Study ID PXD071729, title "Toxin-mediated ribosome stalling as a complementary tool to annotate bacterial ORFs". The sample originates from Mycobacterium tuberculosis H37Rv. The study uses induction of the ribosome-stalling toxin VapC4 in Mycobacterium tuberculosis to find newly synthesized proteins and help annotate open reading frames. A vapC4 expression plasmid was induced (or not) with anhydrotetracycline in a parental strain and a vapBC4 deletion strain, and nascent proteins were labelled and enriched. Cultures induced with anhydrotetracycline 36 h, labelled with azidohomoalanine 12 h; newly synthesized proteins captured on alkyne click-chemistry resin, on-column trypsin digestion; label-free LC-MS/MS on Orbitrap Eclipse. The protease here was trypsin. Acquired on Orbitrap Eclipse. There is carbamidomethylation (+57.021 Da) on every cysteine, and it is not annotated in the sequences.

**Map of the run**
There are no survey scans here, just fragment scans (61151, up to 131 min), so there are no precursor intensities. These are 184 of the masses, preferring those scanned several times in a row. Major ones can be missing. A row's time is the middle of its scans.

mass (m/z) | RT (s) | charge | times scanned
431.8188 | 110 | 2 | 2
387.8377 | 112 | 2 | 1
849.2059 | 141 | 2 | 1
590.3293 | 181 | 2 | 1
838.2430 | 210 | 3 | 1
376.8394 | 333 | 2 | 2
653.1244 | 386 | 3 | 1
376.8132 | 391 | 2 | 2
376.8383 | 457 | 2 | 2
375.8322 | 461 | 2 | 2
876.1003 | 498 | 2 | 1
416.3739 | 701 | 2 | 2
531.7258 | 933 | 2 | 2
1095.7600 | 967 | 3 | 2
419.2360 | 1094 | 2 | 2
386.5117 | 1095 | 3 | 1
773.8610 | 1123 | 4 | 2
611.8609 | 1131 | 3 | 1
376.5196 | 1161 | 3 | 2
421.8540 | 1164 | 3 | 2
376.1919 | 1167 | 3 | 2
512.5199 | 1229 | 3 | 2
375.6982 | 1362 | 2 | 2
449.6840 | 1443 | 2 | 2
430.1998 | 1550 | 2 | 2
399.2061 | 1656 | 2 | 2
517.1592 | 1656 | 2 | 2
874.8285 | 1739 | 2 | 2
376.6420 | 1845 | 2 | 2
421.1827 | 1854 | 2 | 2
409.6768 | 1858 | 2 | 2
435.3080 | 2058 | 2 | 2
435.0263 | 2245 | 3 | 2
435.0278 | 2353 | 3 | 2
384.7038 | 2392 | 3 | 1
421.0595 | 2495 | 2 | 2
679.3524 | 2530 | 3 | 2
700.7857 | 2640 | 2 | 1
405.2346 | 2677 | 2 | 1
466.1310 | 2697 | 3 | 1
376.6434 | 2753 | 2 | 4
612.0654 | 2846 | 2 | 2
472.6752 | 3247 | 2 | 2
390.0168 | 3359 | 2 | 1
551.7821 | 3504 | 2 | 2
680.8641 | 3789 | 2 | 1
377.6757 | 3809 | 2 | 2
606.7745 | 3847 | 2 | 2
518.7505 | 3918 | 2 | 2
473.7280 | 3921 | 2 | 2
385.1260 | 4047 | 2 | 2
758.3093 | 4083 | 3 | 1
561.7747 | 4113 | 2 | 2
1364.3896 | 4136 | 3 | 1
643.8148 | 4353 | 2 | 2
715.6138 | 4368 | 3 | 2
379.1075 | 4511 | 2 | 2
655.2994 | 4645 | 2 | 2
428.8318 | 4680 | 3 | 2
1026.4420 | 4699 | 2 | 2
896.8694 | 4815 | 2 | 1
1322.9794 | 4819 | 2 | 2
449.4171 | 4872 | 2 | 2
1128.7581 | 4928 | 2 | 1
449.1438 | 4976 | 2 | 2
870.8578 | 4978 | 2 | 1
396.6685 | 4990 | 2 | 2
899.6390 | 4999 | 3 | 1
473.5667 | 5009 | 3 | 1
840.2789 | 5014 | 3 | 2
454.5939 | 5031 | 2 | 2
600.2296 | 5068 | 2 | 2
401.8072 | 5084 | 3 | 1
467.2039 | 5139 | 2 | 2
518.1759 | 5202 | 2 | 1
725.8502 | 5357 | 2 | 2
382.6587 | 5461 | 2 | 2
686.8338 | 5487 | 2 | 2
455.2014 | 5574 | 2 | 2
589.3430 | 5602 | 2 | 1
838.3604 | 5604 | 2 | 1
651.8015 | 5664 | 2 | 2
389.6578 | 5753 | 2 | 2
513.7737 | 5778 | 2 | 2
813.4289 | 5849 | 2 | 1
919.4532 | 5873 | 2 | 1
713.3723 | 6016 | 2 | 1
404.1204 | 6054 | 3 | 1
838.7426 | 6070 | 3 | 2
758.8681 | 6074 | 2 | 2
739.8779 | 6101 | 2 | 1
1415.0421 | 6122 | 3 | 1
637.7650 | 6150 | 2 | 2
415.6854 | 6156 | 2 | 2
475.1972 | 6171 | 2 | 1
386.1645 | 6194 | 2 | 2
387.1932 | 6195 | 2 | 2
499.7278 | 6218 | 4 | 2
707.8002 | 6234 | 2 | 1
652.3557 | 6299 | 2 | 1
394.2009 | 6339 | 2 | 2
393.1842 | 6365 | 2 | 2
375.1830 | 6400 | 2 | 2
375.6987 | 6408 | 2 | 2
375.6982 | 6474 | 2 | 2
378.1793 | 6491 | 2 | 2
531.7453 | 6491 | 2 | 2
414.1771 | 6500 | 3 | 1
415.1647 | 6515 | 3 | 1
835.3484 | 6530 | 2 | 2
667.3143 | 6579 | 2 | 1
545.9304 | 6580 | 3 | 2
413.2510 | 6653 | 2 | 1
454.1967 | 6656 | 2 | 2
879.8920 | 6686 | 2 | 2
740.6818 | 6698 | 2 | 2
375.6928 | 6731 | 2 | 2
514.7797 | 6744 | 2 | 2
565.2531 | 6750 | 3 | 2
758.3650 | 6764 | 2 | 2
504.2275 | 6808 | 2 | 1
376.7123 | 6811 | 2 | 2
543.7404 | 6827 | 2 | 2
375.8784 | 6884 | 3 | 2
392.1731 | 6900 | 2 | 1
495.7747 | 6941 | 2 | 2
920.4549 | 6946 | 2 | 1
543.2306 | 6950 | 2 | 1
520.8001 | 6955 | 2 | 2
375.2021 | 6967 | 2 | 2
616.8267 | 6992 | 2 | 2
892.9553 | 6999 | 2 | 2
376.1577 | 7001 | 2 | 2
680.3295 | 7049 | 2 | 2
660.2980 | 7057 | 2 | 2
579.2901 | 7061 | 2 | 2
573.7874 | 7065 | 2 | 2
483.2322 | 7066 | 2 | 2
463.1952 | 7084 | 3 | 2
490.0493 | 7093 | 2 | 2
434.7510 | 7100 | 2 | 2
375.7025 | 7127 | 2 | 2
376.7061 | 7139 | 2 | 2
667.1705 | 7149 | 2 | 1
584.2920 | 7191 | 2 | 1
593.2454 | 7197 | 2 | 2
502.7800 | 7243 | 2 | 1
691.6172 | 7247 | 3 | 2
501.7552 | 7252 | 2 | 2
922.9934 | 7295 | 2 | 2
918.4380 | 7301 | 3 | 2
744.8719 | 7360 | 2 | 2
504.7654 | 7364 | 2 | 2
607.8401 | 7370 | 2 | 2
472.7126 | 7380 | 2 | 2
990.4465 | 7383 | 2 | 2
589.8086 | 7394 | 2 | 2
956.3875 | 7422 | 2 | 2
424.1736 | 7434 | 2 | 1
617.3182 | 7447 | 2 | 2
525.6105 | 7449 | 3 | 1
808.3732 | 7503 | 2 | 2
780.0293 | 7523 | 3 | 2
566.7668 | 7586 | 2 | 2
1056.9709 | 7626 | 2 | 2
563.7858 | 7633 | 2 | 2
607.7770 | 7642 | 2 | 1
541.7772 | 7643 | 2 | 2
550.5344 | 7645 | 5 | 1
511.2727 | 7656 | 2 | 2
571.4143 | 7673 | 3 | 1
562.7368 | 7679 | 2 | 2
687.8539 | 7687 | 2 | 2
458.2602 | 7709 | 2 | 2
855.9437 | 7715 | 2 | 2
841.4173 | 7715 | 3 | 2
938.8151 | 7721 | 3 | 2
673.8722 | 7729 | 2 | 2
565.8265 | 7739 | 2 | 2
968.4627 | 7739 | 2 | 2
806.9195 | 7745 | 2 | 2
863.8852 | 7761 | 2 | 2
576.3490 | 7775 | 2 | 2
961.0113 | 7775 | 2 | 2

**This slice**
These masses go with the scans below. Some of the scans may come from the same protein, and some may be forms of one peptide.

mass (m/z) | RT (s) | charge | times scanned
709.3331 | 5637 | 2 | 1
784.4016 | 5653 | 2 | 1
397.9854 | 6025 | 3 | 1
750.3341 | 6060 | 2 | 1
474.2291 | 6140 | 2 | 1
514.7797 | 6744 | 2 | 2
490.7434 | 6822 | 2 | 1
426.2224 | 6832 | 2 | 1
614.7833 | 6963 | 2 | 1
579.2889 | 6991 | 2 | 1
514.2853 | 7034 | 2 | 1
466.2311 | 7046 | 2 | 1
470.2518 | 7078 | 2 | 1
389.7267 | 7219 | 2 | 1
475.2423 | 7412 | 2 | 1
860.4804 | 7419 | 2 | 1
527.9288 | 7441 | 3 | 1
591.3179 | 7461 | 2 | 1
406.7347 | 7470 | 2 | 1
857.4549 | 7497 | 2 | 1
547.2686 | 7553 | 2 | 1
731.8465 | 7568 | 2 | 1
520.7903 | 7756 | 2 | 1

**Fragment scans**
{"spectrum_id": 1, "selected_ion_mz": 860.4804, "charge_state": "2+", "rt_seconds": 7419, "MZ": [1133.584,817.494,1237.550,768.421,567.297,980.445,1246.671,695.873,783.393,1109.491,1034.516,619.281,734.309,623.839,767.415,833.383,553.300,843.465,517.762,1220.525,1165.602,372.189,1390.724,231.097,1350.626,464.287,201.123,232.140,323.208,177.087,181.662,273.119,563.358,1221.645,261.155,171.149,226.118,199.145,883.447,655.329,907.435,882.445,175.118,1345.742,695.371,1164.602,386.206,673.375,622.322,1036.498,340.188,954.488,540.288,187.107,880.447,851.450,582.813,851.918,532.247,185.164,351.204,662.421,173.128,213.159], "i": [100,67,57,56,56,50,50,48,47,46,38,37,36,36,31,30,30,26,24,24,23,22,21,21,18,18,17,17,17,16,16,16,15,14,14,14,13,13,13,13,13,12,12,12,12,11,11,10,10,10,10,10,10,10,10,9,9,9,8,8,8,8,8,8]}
Plausible peptides:
  LPELSDQPPGVIVVVTG (near certain)
Interpreted peaks:
1133.58: b(11)
1246.67: b(12)
783.39: b(7)
1034.52: b(10)
464.29: internal-PPGVI
177.09: y(2)
563.36: internal-PPGVIV
655.33: b(6)
1345.74: b(13)
340.19: b(3)
880.45: b(8)
351.20: internal-PPGV

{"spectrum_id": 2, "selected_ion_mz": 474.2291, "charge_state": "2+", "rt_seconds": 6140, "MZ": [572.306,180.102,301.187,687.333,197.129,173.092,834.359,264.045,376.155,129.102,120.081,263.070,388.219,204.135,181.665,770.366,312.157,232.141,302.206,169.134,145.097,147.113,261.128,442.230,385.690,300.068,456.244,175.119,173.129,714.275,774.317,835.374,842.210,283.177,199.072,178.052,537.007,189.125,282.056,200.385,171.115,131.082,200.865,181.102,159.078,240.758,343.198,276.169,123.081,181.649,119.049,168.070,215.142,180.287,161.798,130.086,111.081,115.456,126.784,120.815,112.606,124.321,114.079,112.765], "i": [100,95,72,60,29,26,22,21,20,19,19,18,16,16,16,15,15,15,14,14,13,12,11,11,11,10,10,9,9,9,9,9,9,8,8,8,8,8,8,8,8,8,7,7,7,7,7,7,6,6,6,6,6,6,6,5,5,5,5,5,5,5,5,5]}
Plausible peptides:
  LM[Oxidation]DPSSPGK (near certain)
Interpreted peaks:
572.31: y(6)
301.19: y(3)
687.33: y(7)
197.13: b(2)-CH4SO
376.16: b(3)
129.10: y(1)-H2O
388.22: y(4)
204.14: y(2)
770.37: y(8)-CH4SO
312.16: b(3)-CH4SO
147.11: y(1)
261.13: b(2)
442.23: precursor-CH4SO^2
283.18: y(3)-H2O
130.09: y(1)-NH3

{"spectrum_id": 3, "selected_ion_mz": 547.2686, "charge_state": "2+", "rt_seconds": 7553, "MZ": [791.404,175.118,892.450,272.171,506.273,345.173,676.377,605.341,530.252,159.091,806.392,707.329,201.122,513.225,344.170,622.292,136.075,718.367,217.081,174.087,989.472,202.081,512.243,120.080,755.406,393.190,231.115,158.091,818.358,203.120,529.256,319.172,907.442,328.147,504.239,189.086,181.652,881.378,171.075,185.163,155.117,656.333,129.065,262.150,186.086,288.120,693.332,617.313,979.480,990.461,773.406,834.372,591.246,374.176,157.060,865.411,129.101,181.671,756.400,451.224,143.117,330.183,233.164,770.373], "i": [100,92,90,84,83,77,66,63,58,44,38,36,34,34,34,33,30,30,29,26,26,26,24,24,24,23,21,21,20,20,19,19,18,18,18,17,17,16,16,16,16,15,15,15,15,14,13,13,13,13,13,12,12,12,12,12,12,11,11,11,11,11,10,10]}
Plausible peptides:
  NSTDAVLMSR (near certain)
Interpreted peaks:
791.40: y(7)
175.12: y(1)
892.45: y(8)
506.27: y(4)
676.38: y(6)
605.34: y(5)
174.09: a(2)
202.08: b(2)
393.19: y(3)
158.09: y(1)-NH3
262.15: y(2)
288.12: internal-TDA
979.48: y(9)
330.18: y(6)-NH3^2

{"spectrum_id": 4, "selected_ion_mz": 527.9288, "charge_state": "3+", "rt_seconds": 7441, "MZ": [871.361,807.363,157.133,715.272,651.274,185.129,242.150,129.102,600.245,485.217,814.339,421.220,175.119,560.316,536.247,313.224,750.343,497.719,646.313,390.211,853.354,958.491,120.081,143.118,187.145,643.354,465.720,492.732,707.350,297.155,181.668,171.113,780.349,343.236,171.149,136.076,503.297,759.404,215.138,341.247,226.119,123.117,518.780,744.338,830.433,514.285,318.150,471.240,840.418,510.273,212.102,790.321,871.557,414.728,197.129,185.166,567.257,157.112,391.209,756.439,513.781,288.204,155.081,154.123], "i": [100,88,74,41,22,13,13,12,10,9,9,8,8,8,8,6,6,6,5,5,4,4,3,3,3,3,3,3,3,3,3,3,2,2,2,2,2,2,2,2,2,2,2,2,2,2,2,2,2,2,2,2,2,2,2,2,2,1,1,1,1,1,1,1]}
Plausible peptides:
  GIM[Oxidation]SGAGTALM[Oxidation]GIGSAR (very likely)
Interpreted peaks:
175.12: y(1)
560.32: y(6)
390.21: y(4)
143.12: a(2)
643.35: y(7)-CH4SO
707.35: y(7)
171.11: b(2)
503.30: y(5)
744.34: b(9)-H2O
318.15: b(3)
756.44: y(8)-CH4SO
Another precursor seems to contribute: AIGVDDYM[Oxidation]R, charge 2, m/z 528.25; its peaks: b(2) 185.13, b(3) 242.15, y(3) 485.22, y(4) 600.25, y(5) 715.27, y(6) 814.34, y(7) 871.36

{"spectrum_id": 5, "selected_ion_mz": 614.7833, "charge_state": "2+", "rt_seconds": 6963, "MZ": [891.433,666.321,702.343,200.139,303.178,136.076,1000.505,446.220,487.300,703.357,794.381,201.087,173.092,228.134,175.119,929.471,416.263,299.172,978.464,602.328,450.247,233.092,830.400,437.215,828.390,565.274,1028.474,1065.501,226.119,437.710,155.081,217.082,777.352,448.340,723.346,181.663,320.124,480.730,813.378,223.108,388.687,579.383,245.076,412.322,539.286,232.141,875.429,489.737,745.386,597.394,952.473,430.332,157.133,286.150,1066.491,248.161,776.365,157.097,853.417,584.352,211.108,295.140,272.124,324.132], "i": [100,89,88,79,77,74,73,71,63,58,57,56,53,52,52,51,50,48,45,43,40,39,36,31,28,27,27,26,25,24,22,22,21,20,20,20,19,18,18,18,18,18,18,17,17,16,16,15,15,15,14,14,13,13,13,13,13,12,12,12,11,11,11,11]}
Plausible peptides:
  YSSPQTDFQR (near certain)
Interpreted peaks:
891.43: y(7)
666.32: y(5)
303.18: y(2)
136.08: immonium Y
446.22: y(7)^2
794.38: y(6)
175.12: y(1)
978.46: y(8)
450.25: y(3)
233.09: b(2)-H2O
437.22: y(7)-H2O^2
565.27: y(4)
1065.50: y(9)
226.12: internal-PQ
437.71: y(7)-NH3^2
217.08: internal-TD
777.35: y(6)-NH3
320.12: b(3)-H2O
480.73: y(8)-H2O^2
223.11: a(2)
388.69: y(6)-H2O^2
489.74: y(8)^2
286.15: y(2)-NH3
776.37: y(6)-H2O
272.12: internal-SSP
Another precursor seems to contribute: NIAVQPTEEAR, charge 2, m/z 614.32; its peaks: b(2) 228.13, b(3) 299.17, y(6) 702.34, y(7) 830.40, y(8) 929.47, y(9) 1000.51

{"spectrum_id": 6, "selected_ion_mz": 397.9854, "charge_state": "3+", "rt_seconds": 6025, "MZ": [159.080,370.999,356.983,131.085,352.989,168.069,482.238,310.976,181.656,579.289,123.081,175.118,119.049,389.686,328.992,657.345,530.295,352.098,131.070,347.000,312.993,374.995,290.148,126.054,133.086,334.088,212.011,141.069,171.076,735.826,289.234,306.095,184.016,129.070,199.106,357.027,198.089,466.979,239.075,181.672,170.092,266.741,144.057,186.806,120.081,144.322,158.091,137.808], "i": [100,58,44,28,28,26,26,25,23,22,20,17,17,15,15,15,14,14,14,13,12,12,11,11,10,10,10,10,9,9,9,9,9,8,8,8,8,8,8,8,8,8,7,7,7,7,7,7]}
Plausible peptides: none found

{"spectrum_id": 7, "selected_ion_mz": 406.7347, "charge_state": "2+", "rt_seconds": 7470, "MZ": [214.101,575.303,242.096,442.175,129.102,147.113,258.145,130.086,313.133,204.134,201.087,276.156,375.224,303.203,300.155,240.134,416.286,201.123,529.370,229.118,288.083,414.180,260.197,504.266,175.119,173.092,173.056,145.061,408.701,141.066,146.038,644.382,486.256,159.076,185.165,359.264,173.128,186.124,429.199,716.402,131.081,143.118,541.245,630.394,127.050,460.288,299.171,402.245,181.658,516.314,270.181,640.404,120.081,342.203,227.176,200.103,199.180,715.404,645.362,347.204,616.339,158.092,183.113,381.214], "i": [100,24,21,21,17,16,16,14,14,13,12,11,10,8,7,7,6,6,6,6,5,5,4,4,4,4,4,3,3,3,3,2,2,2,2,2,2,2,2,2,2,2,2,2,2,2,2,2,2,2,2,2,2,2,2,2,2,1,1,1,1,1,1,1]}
Plausible peptides:
  [Gln->pyro-Glu]-QAVVSAVR (very likely)
Interpreted peaks:
175.12: y(1)
630.39: y(6)
158.09: y(1)-NH3
381.21: b(4)

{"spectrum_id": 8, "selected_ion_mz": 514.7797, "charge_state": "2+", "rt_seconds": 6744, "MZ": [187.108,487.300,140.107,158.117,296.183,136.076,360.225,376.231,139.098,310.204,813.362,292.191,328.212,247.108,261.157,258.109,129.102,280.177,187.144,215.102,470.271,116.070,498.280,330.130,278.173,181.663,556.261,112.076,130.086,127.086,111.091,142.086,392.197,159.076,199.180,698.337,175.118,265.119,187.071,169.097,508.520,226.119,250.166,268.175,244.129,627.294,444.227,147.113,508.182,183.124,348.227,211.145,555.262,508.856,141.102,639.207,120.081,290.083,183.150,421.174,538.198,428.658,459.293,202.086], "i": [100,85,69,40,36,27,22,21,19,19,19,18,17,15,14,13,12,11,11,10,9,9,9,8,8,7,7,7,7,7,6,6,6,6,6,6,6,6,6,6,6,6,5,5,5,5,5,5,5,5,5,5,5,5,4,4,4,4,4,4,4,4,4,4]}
Plausible peptides: no peptide assigned

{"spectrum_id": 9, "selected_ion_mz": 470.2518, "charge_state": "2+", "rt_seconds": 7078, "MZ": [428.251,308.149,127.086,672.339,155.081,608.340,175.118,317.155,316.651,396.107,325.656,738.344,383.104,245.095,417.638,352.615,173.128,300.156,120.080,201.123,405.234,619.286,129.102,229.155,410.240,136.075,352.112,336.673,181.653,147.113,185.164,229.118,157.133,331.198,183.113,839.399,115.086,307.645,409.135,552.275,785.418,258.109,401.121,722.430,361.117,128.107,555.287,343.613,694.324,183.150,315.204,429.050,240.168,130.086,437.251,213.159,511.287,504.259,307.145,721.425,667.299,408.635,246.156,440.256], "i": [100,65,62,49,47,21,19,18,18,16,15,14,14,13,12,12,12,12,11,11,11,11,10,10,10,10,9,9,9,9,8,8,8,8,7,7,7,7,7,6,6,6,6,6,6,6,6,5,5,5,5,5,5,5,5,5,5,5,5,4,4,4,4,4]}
Plausible peptides:
  GPLPM[Oxidation]PPSK (near certain)
Interpreted peaks:
428.25: y(4)
127.09: a(2)
672.34: y(6)
155.08: b(2)
608.34: y(6)-CH4SO
129.10: y(1)-H2O
410.24: y(4)-H2O
336.67: y(6)^2
147.11: y(1)
331.20: y(3)
785.42: y(7)
240.17: a(3)
130.09: y(1)-NH3
511.29: y(5)-CH4SO
721.43: y(7)-CH4SO

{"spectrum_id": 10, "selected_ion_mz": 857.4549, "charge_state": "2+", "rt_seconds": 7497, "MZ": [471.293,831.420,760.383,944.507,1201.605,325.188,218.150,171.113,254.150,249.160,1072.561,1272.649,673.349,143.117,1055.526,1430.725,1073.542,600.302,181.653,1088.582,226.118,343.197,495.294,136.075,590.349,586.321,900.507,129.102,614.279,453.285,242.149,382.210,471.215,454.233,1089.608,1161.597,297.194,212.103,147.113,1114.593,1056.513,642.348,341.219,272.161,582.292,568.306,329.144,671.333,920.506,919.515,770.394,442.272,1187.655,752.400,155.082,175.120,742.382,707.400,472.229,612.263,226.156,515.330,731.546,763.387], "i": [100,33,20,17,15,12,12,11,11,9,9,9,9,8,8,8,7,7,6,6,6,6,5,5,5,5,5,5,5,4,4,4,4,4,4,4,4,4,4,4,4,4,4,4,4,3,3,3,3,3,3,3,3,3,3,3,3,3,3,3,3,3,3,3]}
Plausible peptides:
  AVIGTAEQLASSDPGVAK (near certain)
Interpreted peaks:
471.29: y(5)
831.42: y(9)
760.38: y(8)
944.51: y(10)
1201.61: y(12)
325.19: internal-PGVA
218.15: y(2)
171.11: b(2)
254.15: internal-PGV
1072.56: y(11)
1272.65: y(13)
673.35: y(7)
143.12: a(2)
1055.53: y(11)-NH3
1430.73: y(15)
343.20: internal-IGTA
495.29: b(6)-H2O
586.32: y(6)
129.10: y(1)-H2O
242.15: internal-QL
147.11: y(1)
642.35: b(7)
341.22: b(4)
272.16: internal-IGT
568.31: y(6)-H2O
329.14: internal-AEQ
442.27: b(5)
752.40: b(8)-H2O
155.08: internal-PG
742.38: y(8)-H2O
763.39: y(16)-H2O^2

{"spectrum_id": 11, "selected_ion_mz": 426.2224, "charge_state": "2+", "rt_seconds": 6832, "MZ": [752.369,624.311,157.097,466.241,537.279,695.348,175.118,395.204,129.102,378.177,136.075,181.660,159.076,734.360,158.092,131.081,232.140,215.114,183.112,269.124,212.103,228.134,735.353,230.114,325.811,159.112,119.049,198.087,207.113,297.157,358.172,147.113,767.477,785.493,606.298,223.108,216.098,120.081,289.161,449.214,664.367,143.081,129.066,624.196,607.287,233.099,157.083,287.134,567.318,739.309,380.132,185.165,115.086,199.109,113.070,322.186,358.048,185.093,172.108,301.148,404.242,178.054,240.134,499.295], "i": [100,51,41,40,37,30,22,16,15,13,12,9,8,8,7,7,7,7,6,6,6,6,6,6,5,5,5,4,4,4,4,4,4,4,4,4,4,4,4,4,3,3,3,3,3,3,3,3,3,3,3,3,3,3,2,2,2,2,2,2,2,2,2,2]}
Plausible peptides:
  VGASAAYGR (near certain)
Interpreted peaks:
752.37: y(8)
624.31: y(6)
157.10: b(2)
466.24: y(4)
537.28: y(5)
695.35: y(7)
175.12: y(1)
395.20: y(3)
129.10: a(2)
378.18: y(3)-NH3
136.08: immonium Y
159.08: internal-AS
734.36: y(8)-H2O
158.09: y(1)-NH3
131.08: internal-AS-CO
232.14: y(2)
215.11: y(2)-NH3
212.10: internal-ASA-H2O
228.13: b(3)
230.11: internal-ASA
198.09: internal-GAS-H2O
297.16: b(4)-H2O
606.30: y(6)-H2O
216.10: internal-GAS
449.21: y(4)-NH3
143.08: internal-AA
129.07: internal-GA
607.29: y(6)-NH3
287.13: internal-GASA
115.09: internal-AA-CO
301.15: internal-ASAA

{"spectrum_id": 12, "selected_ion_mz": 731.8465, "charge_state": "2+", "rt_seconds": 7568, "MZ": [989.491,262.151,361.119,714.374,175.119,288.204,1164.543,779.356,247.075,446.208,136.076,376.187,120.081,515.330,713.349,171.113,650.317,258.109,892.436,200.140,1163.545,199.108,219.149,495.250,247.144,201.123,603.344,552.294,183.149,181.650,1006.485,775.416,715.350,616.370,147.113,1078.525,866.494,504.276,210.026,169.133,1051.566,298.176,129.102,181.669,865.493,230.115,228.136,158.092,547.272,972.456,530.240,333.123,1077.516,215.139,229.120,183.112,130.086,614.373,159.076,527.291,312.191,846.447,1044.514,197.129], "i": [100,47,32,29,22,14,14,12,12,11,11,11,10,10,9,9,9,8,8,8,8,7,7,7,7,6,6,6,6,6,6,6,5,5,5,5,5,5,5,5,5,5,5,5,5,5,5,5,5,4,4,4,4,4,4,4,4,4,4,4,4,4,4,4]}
Plausible peptides:
  MDNLPIESAESTR (near certain)
Interpreted peaks:
989.49: y(9)
361.12: b(3)
175.12: y(1)
779.36: y(7)
247.08: b(2)
650.32: y(6)
892.44: y(8)
495.25: y(9)^2
158.09: y(1)-NH3
972.46: y(9)-NH3
333.12: a(3)

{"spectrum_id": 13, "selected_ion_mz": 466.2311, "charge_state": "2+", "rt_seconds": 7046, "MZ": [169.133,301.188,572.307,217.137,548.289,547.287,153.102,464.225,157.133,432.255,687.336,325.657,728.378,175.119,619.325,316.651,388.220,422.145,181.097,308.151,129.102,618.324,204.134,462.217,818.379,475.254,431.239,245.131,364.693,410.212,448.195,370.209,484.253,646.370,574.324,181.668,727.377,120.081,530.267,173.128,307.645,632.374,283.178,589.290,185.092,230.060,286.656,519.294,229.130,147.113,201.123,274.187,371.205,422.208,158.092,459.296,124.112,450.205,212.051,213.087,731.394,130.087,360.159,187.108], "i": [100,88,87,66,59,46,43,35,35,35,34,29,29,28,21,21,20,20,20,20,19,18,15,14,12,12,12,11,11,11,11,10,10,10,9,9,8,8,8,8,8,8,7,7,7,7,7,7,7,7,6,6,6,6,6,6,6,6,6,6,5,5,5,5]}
Against scan 2, the neutral mass is about 16.00 Da lighter. Recurring here: scan 2's y(1), y(2), y(3), y(4), y(6) and y(7). Shifted by that mass: scan 2's b(2) to 245.13, b(3) to 360.16.
Plausible peptides:
  LMDPSSPGK (near certain)
Interpreted peaks:
301.19: y(3)
572.31: y(6)
217.14: a(2)
687.34: y(7)
388.22: y(4)
129.10: y(1)-H2O
204.13: y(2)
818.38: y(8)
475.25: y(5)
245.13: b(2)
370.21: y(4)-H2O
283.18: y(3)-H2O
286.66: y(6)^2
147.11: y(1)
130.09: y(1)-NH3
360.16: b(3)
187.11: y(2)-NH3

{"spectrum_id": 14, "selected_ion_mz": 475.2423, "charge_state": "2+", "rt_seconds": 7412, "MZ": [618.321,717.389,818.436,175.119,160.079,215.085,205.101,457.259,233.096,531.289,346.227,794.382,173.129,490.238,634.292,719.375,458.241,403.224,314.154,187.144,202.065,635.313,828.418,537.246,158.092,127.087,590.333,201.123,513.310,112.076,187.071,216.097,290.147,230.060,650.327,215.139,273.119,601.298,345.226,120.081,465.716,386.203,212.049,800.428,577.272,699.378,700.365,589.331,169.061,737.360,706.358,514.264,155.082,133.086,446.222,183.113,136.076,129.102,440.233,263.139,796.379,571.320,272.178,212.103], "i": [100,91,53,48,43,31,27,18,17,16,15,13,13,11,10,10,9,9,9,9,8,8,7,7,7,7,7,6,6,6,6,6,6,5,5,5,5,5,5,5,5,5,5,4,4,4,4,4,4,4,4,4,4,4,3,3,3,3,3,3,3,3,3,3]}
Plausible peptides:
  MTVSQIDR (near certain)
Interpreted peaks:
618.32: y(5)
717.39: y(6)
818.44: y(7)
175.12: y(1)
215.09: b(2)-H2O
205.10: a(2)
233.10: b(2)
531.29: y(4)
173.13: internal-TV-CO
314.15: b(3)-H2O
158.09: y(1)-NH3
201.12: internal-TV
216.10: internal-SQ
290.15: y(2)
273.12: y(2)-NH3
601.30: y(5)-NH3
386.20: y(3)-NH3
800.43: y(7)-H2O
699.38: y(6)-H2O
700.37: y(6)-NH3
514.26: y(4)-NH3
183.11: internal-TV-H2O

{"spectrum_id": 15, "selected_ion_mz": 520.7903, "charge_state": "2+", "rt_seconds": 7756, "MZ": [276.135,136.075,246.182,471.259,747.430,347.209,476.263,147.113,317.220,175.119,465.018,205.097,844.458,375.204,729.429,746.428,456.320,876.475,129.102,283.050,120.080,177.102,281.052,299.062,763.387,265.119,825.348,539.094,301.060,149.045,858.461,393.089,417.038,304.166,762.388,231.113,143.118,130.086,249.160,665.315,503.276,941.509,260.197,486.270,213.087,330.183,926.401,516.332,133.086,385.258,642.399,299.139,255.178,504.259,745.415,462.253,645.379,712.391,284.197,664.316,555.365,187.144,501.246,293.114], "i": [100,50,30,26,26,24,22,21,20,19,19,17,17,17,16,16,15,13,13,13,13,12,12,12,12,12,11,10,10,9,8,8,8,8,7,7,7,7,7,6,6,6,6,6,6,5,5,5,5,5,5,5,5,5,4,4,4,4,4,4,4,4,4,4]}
Plausible peptides:
  VPDSSGLPLR (very likely)
Interpreted peaks:
471.26: y(9)^2
175.12: y(1)
844.46: y(8)
729.43: y(7)
941.51: y(9)
385.26: y(3)
642.40: y(6)
462.25: y(9)-H2O^2
555.37: y(5)

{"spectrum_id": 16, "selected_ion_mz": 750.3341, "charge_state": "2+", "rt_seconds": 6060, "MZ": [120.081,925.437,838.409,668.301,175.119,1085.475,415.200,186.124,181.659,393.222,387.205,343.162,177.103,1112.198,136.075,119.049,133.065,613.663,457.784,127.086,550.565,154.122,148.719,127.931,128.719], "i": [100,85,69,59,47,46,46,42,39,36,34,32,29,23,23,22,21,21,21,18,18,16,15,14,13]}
Plausible peptides:
  [Gln->pyro-Glu]-QVGFCSGIENYSR (very likely)
Interpreted peaks:
120.08: immonium F
925.44: y(8)
838.41: y(7)
668.30: y(5)
175.12: y(1)
1085.48: y(9)
415.20: b(4)
387.21: a(4)
136.08: immonium Y

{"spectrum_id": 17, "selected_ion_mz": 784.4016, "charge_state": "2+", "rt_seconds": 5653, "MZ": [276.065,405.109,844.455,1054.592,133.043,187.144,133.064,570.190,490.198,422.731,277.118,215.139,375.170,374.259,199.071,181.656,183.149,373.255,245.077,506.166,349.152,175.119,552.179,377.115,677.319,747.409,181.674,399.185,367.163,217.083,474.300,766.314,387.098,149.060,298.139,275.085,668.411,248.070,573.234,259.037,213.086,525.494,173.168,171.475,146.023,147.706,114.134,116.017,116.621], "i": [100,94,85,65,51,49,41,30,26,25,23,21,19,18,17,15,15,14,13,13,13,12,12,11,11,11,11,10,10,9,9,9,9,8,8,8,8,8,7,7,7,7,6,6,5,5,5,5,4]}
Plausible peptides:
  [Gln->pyro-Glu]-QVSSEPLPTGDVTVR (very likely)
Interpreted peaks:
844.46: y(8)
1054.59: y(10)
422.73: y(8)^2
175.12: y(1)
747.41: y(7)
367.16: b(4)-H2O
474.30: y(4)
298.14: b(3)

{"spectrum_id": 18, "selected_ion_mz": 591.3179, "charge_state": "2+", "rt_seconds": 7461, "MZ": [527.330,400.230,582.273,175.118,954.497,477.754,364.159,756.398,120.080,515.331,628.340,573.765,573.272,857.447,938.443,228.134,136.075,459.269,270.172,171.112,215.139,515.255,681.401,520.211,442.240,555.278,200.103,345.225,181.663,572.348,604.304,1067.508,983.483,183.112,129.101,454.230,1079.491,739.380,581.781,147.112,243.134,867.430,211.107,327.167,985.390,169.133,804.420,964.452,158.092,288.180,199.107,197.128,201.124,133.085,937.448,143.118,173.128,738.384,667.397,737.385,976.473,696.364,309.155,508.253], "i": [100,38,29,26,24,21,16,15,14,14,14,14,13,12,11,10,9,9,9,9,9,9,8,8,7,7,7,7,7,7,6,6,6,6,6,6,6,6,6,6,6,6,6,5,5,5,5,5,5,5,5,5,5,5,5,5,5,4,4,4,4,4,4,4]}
Plausible peptides:
  LNPTQLDPAGR (near certain)
Interpreted peaks:
400.23: y(4)
175.12: y(1)
954.50: y(9)
477.75: y(9)^2
756.40: y(7)
628.34: y(6)
857.45: y(8)
228.13: b(2)
515.26: y(5)
555.28: internal-PTQLD
454.23: internal-QLDP
211.11: b(2)-NH3
327.17: internal-PTQ
158.09: y(1)-NH3
738.38: y(7)-H2O
309.16: internal-PTQ-H2O

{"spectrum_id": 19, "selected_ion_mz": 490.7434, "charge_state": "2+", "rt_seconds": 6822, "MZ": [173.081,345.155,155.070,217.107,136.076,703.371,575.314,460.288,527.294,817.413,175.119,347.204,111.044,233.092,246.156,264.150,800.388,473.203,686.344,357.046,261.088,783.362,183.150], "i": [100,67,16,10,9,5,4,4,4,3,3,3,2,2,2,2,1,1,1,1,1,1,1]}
Plausible peptides:
  YNQDLTAR (very likely)
Interpreted peaks:
136.08: immonium Y
703.37: y(6)
575.31: y(5)
460.29: y(4)
817.41: y(7)
175.12: y(1)
347.20: y(3)
246.16: y(2)
800.39: y(7)-NH3
686.34: y(6)-NH3
261.09: b(2)-NH3

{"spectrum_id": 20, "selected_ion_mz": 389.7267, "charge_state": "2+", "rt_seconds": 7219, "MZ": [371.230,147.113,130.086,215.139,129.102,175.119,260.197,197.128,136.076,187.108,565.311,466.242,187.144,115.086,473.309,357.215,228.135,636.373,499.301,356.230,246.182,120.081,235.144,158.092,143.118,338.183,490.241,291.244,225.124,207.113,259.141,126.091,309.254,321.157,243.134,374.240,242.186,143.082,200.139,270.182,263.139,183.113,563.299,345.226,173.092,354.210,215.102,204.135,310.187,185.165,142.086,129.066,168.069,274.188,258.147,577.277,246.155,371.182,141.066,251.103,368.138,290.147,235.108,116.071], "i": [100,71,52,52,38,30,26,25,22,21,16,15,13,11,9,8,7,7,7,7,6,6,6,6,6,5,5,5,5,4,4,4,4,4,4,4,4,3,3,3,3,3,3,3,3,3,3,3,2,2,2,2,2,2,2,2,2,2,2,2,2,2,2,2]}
Plausible peptides:
  AAYVQVK (near certain)
Interpreted peaks:
147.11: y(1)
130.09: y(1)-NH3
129.10: y(1)-H2O
136.08: immonium Y
115.09: a(2)
473.31: y(4)
357.22: y(3)-NH3
636.37: y(5)
356.23: y(3)-H2O
246.18: y(2)
374.24: y(3)
143.08: b(2)
354.21: y(6)^2

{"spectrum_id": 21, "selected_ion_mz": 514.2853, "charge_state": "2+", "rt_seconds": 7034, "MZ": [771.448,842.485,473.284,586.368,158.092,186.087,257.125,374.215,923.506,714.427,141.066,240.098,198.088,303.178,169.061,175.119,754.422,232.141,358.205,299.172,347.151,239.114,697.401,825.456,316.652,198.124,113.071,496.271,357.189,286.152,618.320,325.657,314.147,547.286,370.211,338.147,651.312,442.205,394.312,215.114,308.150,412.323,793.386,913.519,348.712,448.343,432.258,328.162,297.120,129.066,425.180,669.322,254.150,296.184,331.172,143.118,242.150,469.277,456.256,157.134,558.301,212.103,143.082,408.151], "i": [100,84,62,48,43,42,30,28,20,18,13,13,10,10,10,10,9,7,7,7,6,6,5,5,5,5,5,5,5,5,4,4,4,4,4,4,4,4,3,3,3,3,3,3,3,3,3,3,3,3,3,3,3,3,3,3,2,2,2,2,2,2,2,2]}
Plausible peptides:
  NAAGQIVAAGR (near certain)
Interpreted peaks:
771.45: y(8)
842.49: y(9)
473.28: y(5)
586.37: y(6)
158.09: a(2)
186.09: b(2)
257.13: b(3)
374.22: y(4)
714.43: y(7)
240.10: b(3)-NH3
303.18: y(3)
169.06: b(2)-NH3
175.12: y(1)
754.42: y(8)-NH3
232.14: y(2)
299.17: internal-GQI
239.11: b(3)-H2O
697.40: y(7)-NH3
825.46: y(9)-NH3
357.19: y(4)-NH3
286.15: y(3)-NH3
314.15: b(4)
370.21: internal-AGQI
442.21: b(5)
215.11: y(2)-NH3
913.52: y(10)
328.16: internal-AAGQ
297.12: b(4)-NH3
129.07: internal-AG
425.18: b(5)-NH3
242.15: internal-QI
456.26: y(5)-NH3
143.08: internal-AA

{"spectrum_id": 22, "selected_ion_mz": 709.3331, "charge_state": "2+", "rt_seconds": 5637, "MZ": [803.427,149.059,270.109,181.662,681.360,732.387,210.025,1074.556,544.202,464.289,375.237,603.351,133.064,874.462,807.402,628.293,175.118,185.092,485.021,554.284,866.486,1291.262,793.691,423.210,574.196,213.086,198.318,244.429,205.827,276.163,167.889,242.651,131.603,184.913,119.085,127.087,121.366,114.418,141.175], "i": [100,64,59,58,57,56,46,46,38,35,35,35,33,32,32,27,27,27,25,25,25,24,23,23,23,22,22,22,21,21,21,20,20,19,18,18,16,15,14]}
Plausible peptides:
  [Gln->pyro-Glu]-QYGPDAAELDVTR (near certain)
Interpreted peaks:
803.43: y(7)
270.11: internal-GPD
732.39: y(6)
544.20: b(5)
375.24: y(3)
603.35: y(5)
874.46: y(8)
175.12: y(1)
276.16: y(2)

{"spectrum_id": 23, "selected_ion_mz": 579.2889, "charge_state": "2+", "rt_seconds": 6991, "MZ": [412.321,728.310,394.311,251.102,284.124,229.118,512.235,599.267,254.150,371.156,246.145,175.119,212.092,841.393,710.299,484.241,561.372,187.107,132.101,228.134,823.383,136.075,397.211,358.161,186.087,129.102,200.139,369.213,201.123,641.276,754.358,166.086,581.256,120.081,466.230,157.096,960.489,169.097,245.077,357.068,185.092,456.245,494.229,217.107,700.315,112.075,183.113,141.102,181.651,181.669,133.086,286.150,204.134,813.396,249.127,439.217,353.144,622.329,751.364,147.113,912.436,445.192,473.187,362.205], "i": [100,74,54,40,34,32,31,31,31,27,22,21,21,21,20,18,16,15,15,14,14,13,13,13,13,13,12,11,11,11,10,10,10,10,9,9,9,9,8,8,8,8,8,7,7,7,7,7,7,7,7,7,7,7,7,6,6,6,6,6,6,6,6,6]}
Plausible peptides:
  SPADLDELANL (near certain)
Interpreted peaks:
728.31: b(7)
284.12: internal-PAD
229.12: y(2)-NH3
512.24: internal-PADLD
599.27: b(6)
371.16: b(4)
246.15: y(2)
841.39: b(8)
710.30: b(7)-H2O
484.24: b(5)
132.10: y(1)
228.13: a(3)
823.38: b(8)-H2O
397.21: internal-PADL
358.16: internal-LDE
641.28: internal-PADLDE
581.26: b(6)-H2O
466.23: b(5)-H2O
157.10: a(2)
185.09: b(2)
456.25: a(5)
700.32: a(7)
813.40: a(8)
353.14: b(4)-H2O
912.44: b(9)
473.19: internal-DLDE

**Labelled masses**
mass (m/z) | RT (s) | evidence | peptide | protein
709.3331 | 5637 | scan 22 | [Gln->pyro-Glu]-QYGPDAAELDVTR | cyp130
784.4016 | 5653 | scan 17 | [Gln->pyro-Glu]-QVSSEPLPTGDVTVR | atsB
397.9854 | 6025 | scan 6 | no label | -
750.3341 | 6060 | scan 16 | [Gln->pyro-Glu]-QVGFCSGIENYSR | uvrB
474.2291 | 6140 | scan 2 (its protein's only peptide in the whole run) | LM[Oxidation]DPSSPGK | cysO (rests on one peptide)
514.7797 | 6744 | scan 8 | no label | -
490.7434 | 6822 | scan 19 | YNQDLTAR | mmpL5
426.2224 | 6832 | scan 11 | VGASAAYGR | gabD1
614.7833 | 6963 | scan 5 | YSSPQTDFQR | DUF3073 domain-containing protein (I6XWB9)
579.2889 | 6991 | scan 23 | SPADLDELANL | fabD
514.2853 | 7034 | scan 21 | NAAGQIVAAGR | fabD
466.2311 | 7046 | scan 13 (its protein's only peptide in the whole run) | LMDPSSPGK | cysO (rests on one peptide)
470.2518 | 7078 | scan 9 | GPLPM[Oxidation]PPSK | mtcA1
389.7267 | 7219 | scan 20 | AAYVQVK | mmpL5
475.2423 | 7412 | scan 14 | MTVSQIDR | Probable conserved ATP-binding protein ABC transporter (O53343)
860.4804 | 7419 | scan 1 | LPELSDQPPGVIVVVTG | virR
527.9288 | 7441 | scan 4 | GIM[Oxidation]SGAGTALM[Oxidation]GIGSAR | ftsZ
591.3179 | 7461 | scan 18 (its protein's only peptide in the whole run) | LNPTQLDPAGR | Bacterioferritin-associated ferredoxin (A0A0U0QJ28) (rests on one peptide)
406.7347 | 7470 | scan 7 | [Gln->pyro-Glu]-QAVVSAVR | Isoniazid inducible protein iniB (A0A654TI02)
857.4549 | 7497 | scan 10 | AVIGTAEQLASSDPGVAK | espK
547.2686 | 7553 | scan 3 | NSTDAVLMSR | Conserved protein (O06803)
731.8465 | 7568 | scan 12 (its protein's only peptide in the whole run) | MDNLPIESAESTR | Methyltransferase domain-containing protein (P71925) (rests on one peptide)
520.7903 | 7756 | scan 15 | VPDSSGLPLR | virR

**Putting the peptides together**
- Scans 1 and 15: 2 peptides of Vesiculogenesis and immune response regulator (virR, P96277). These scans cover residues 12-21 and 148-164 of its 164 residues.
- Scans 19 and 20: 2 peptides of Siderophore exporter MmpL5 (mmpL5, P9WJV1). These scans cover residues 146-152 and 514-521 of its 964 residues.
- Scans 21 and 23: 2 peptides of Malonyl CoA-acyl carrier protein transacylase (fabD, P9WNG5). These scans cover residues 157-167 and 292-302 of its 302 residues.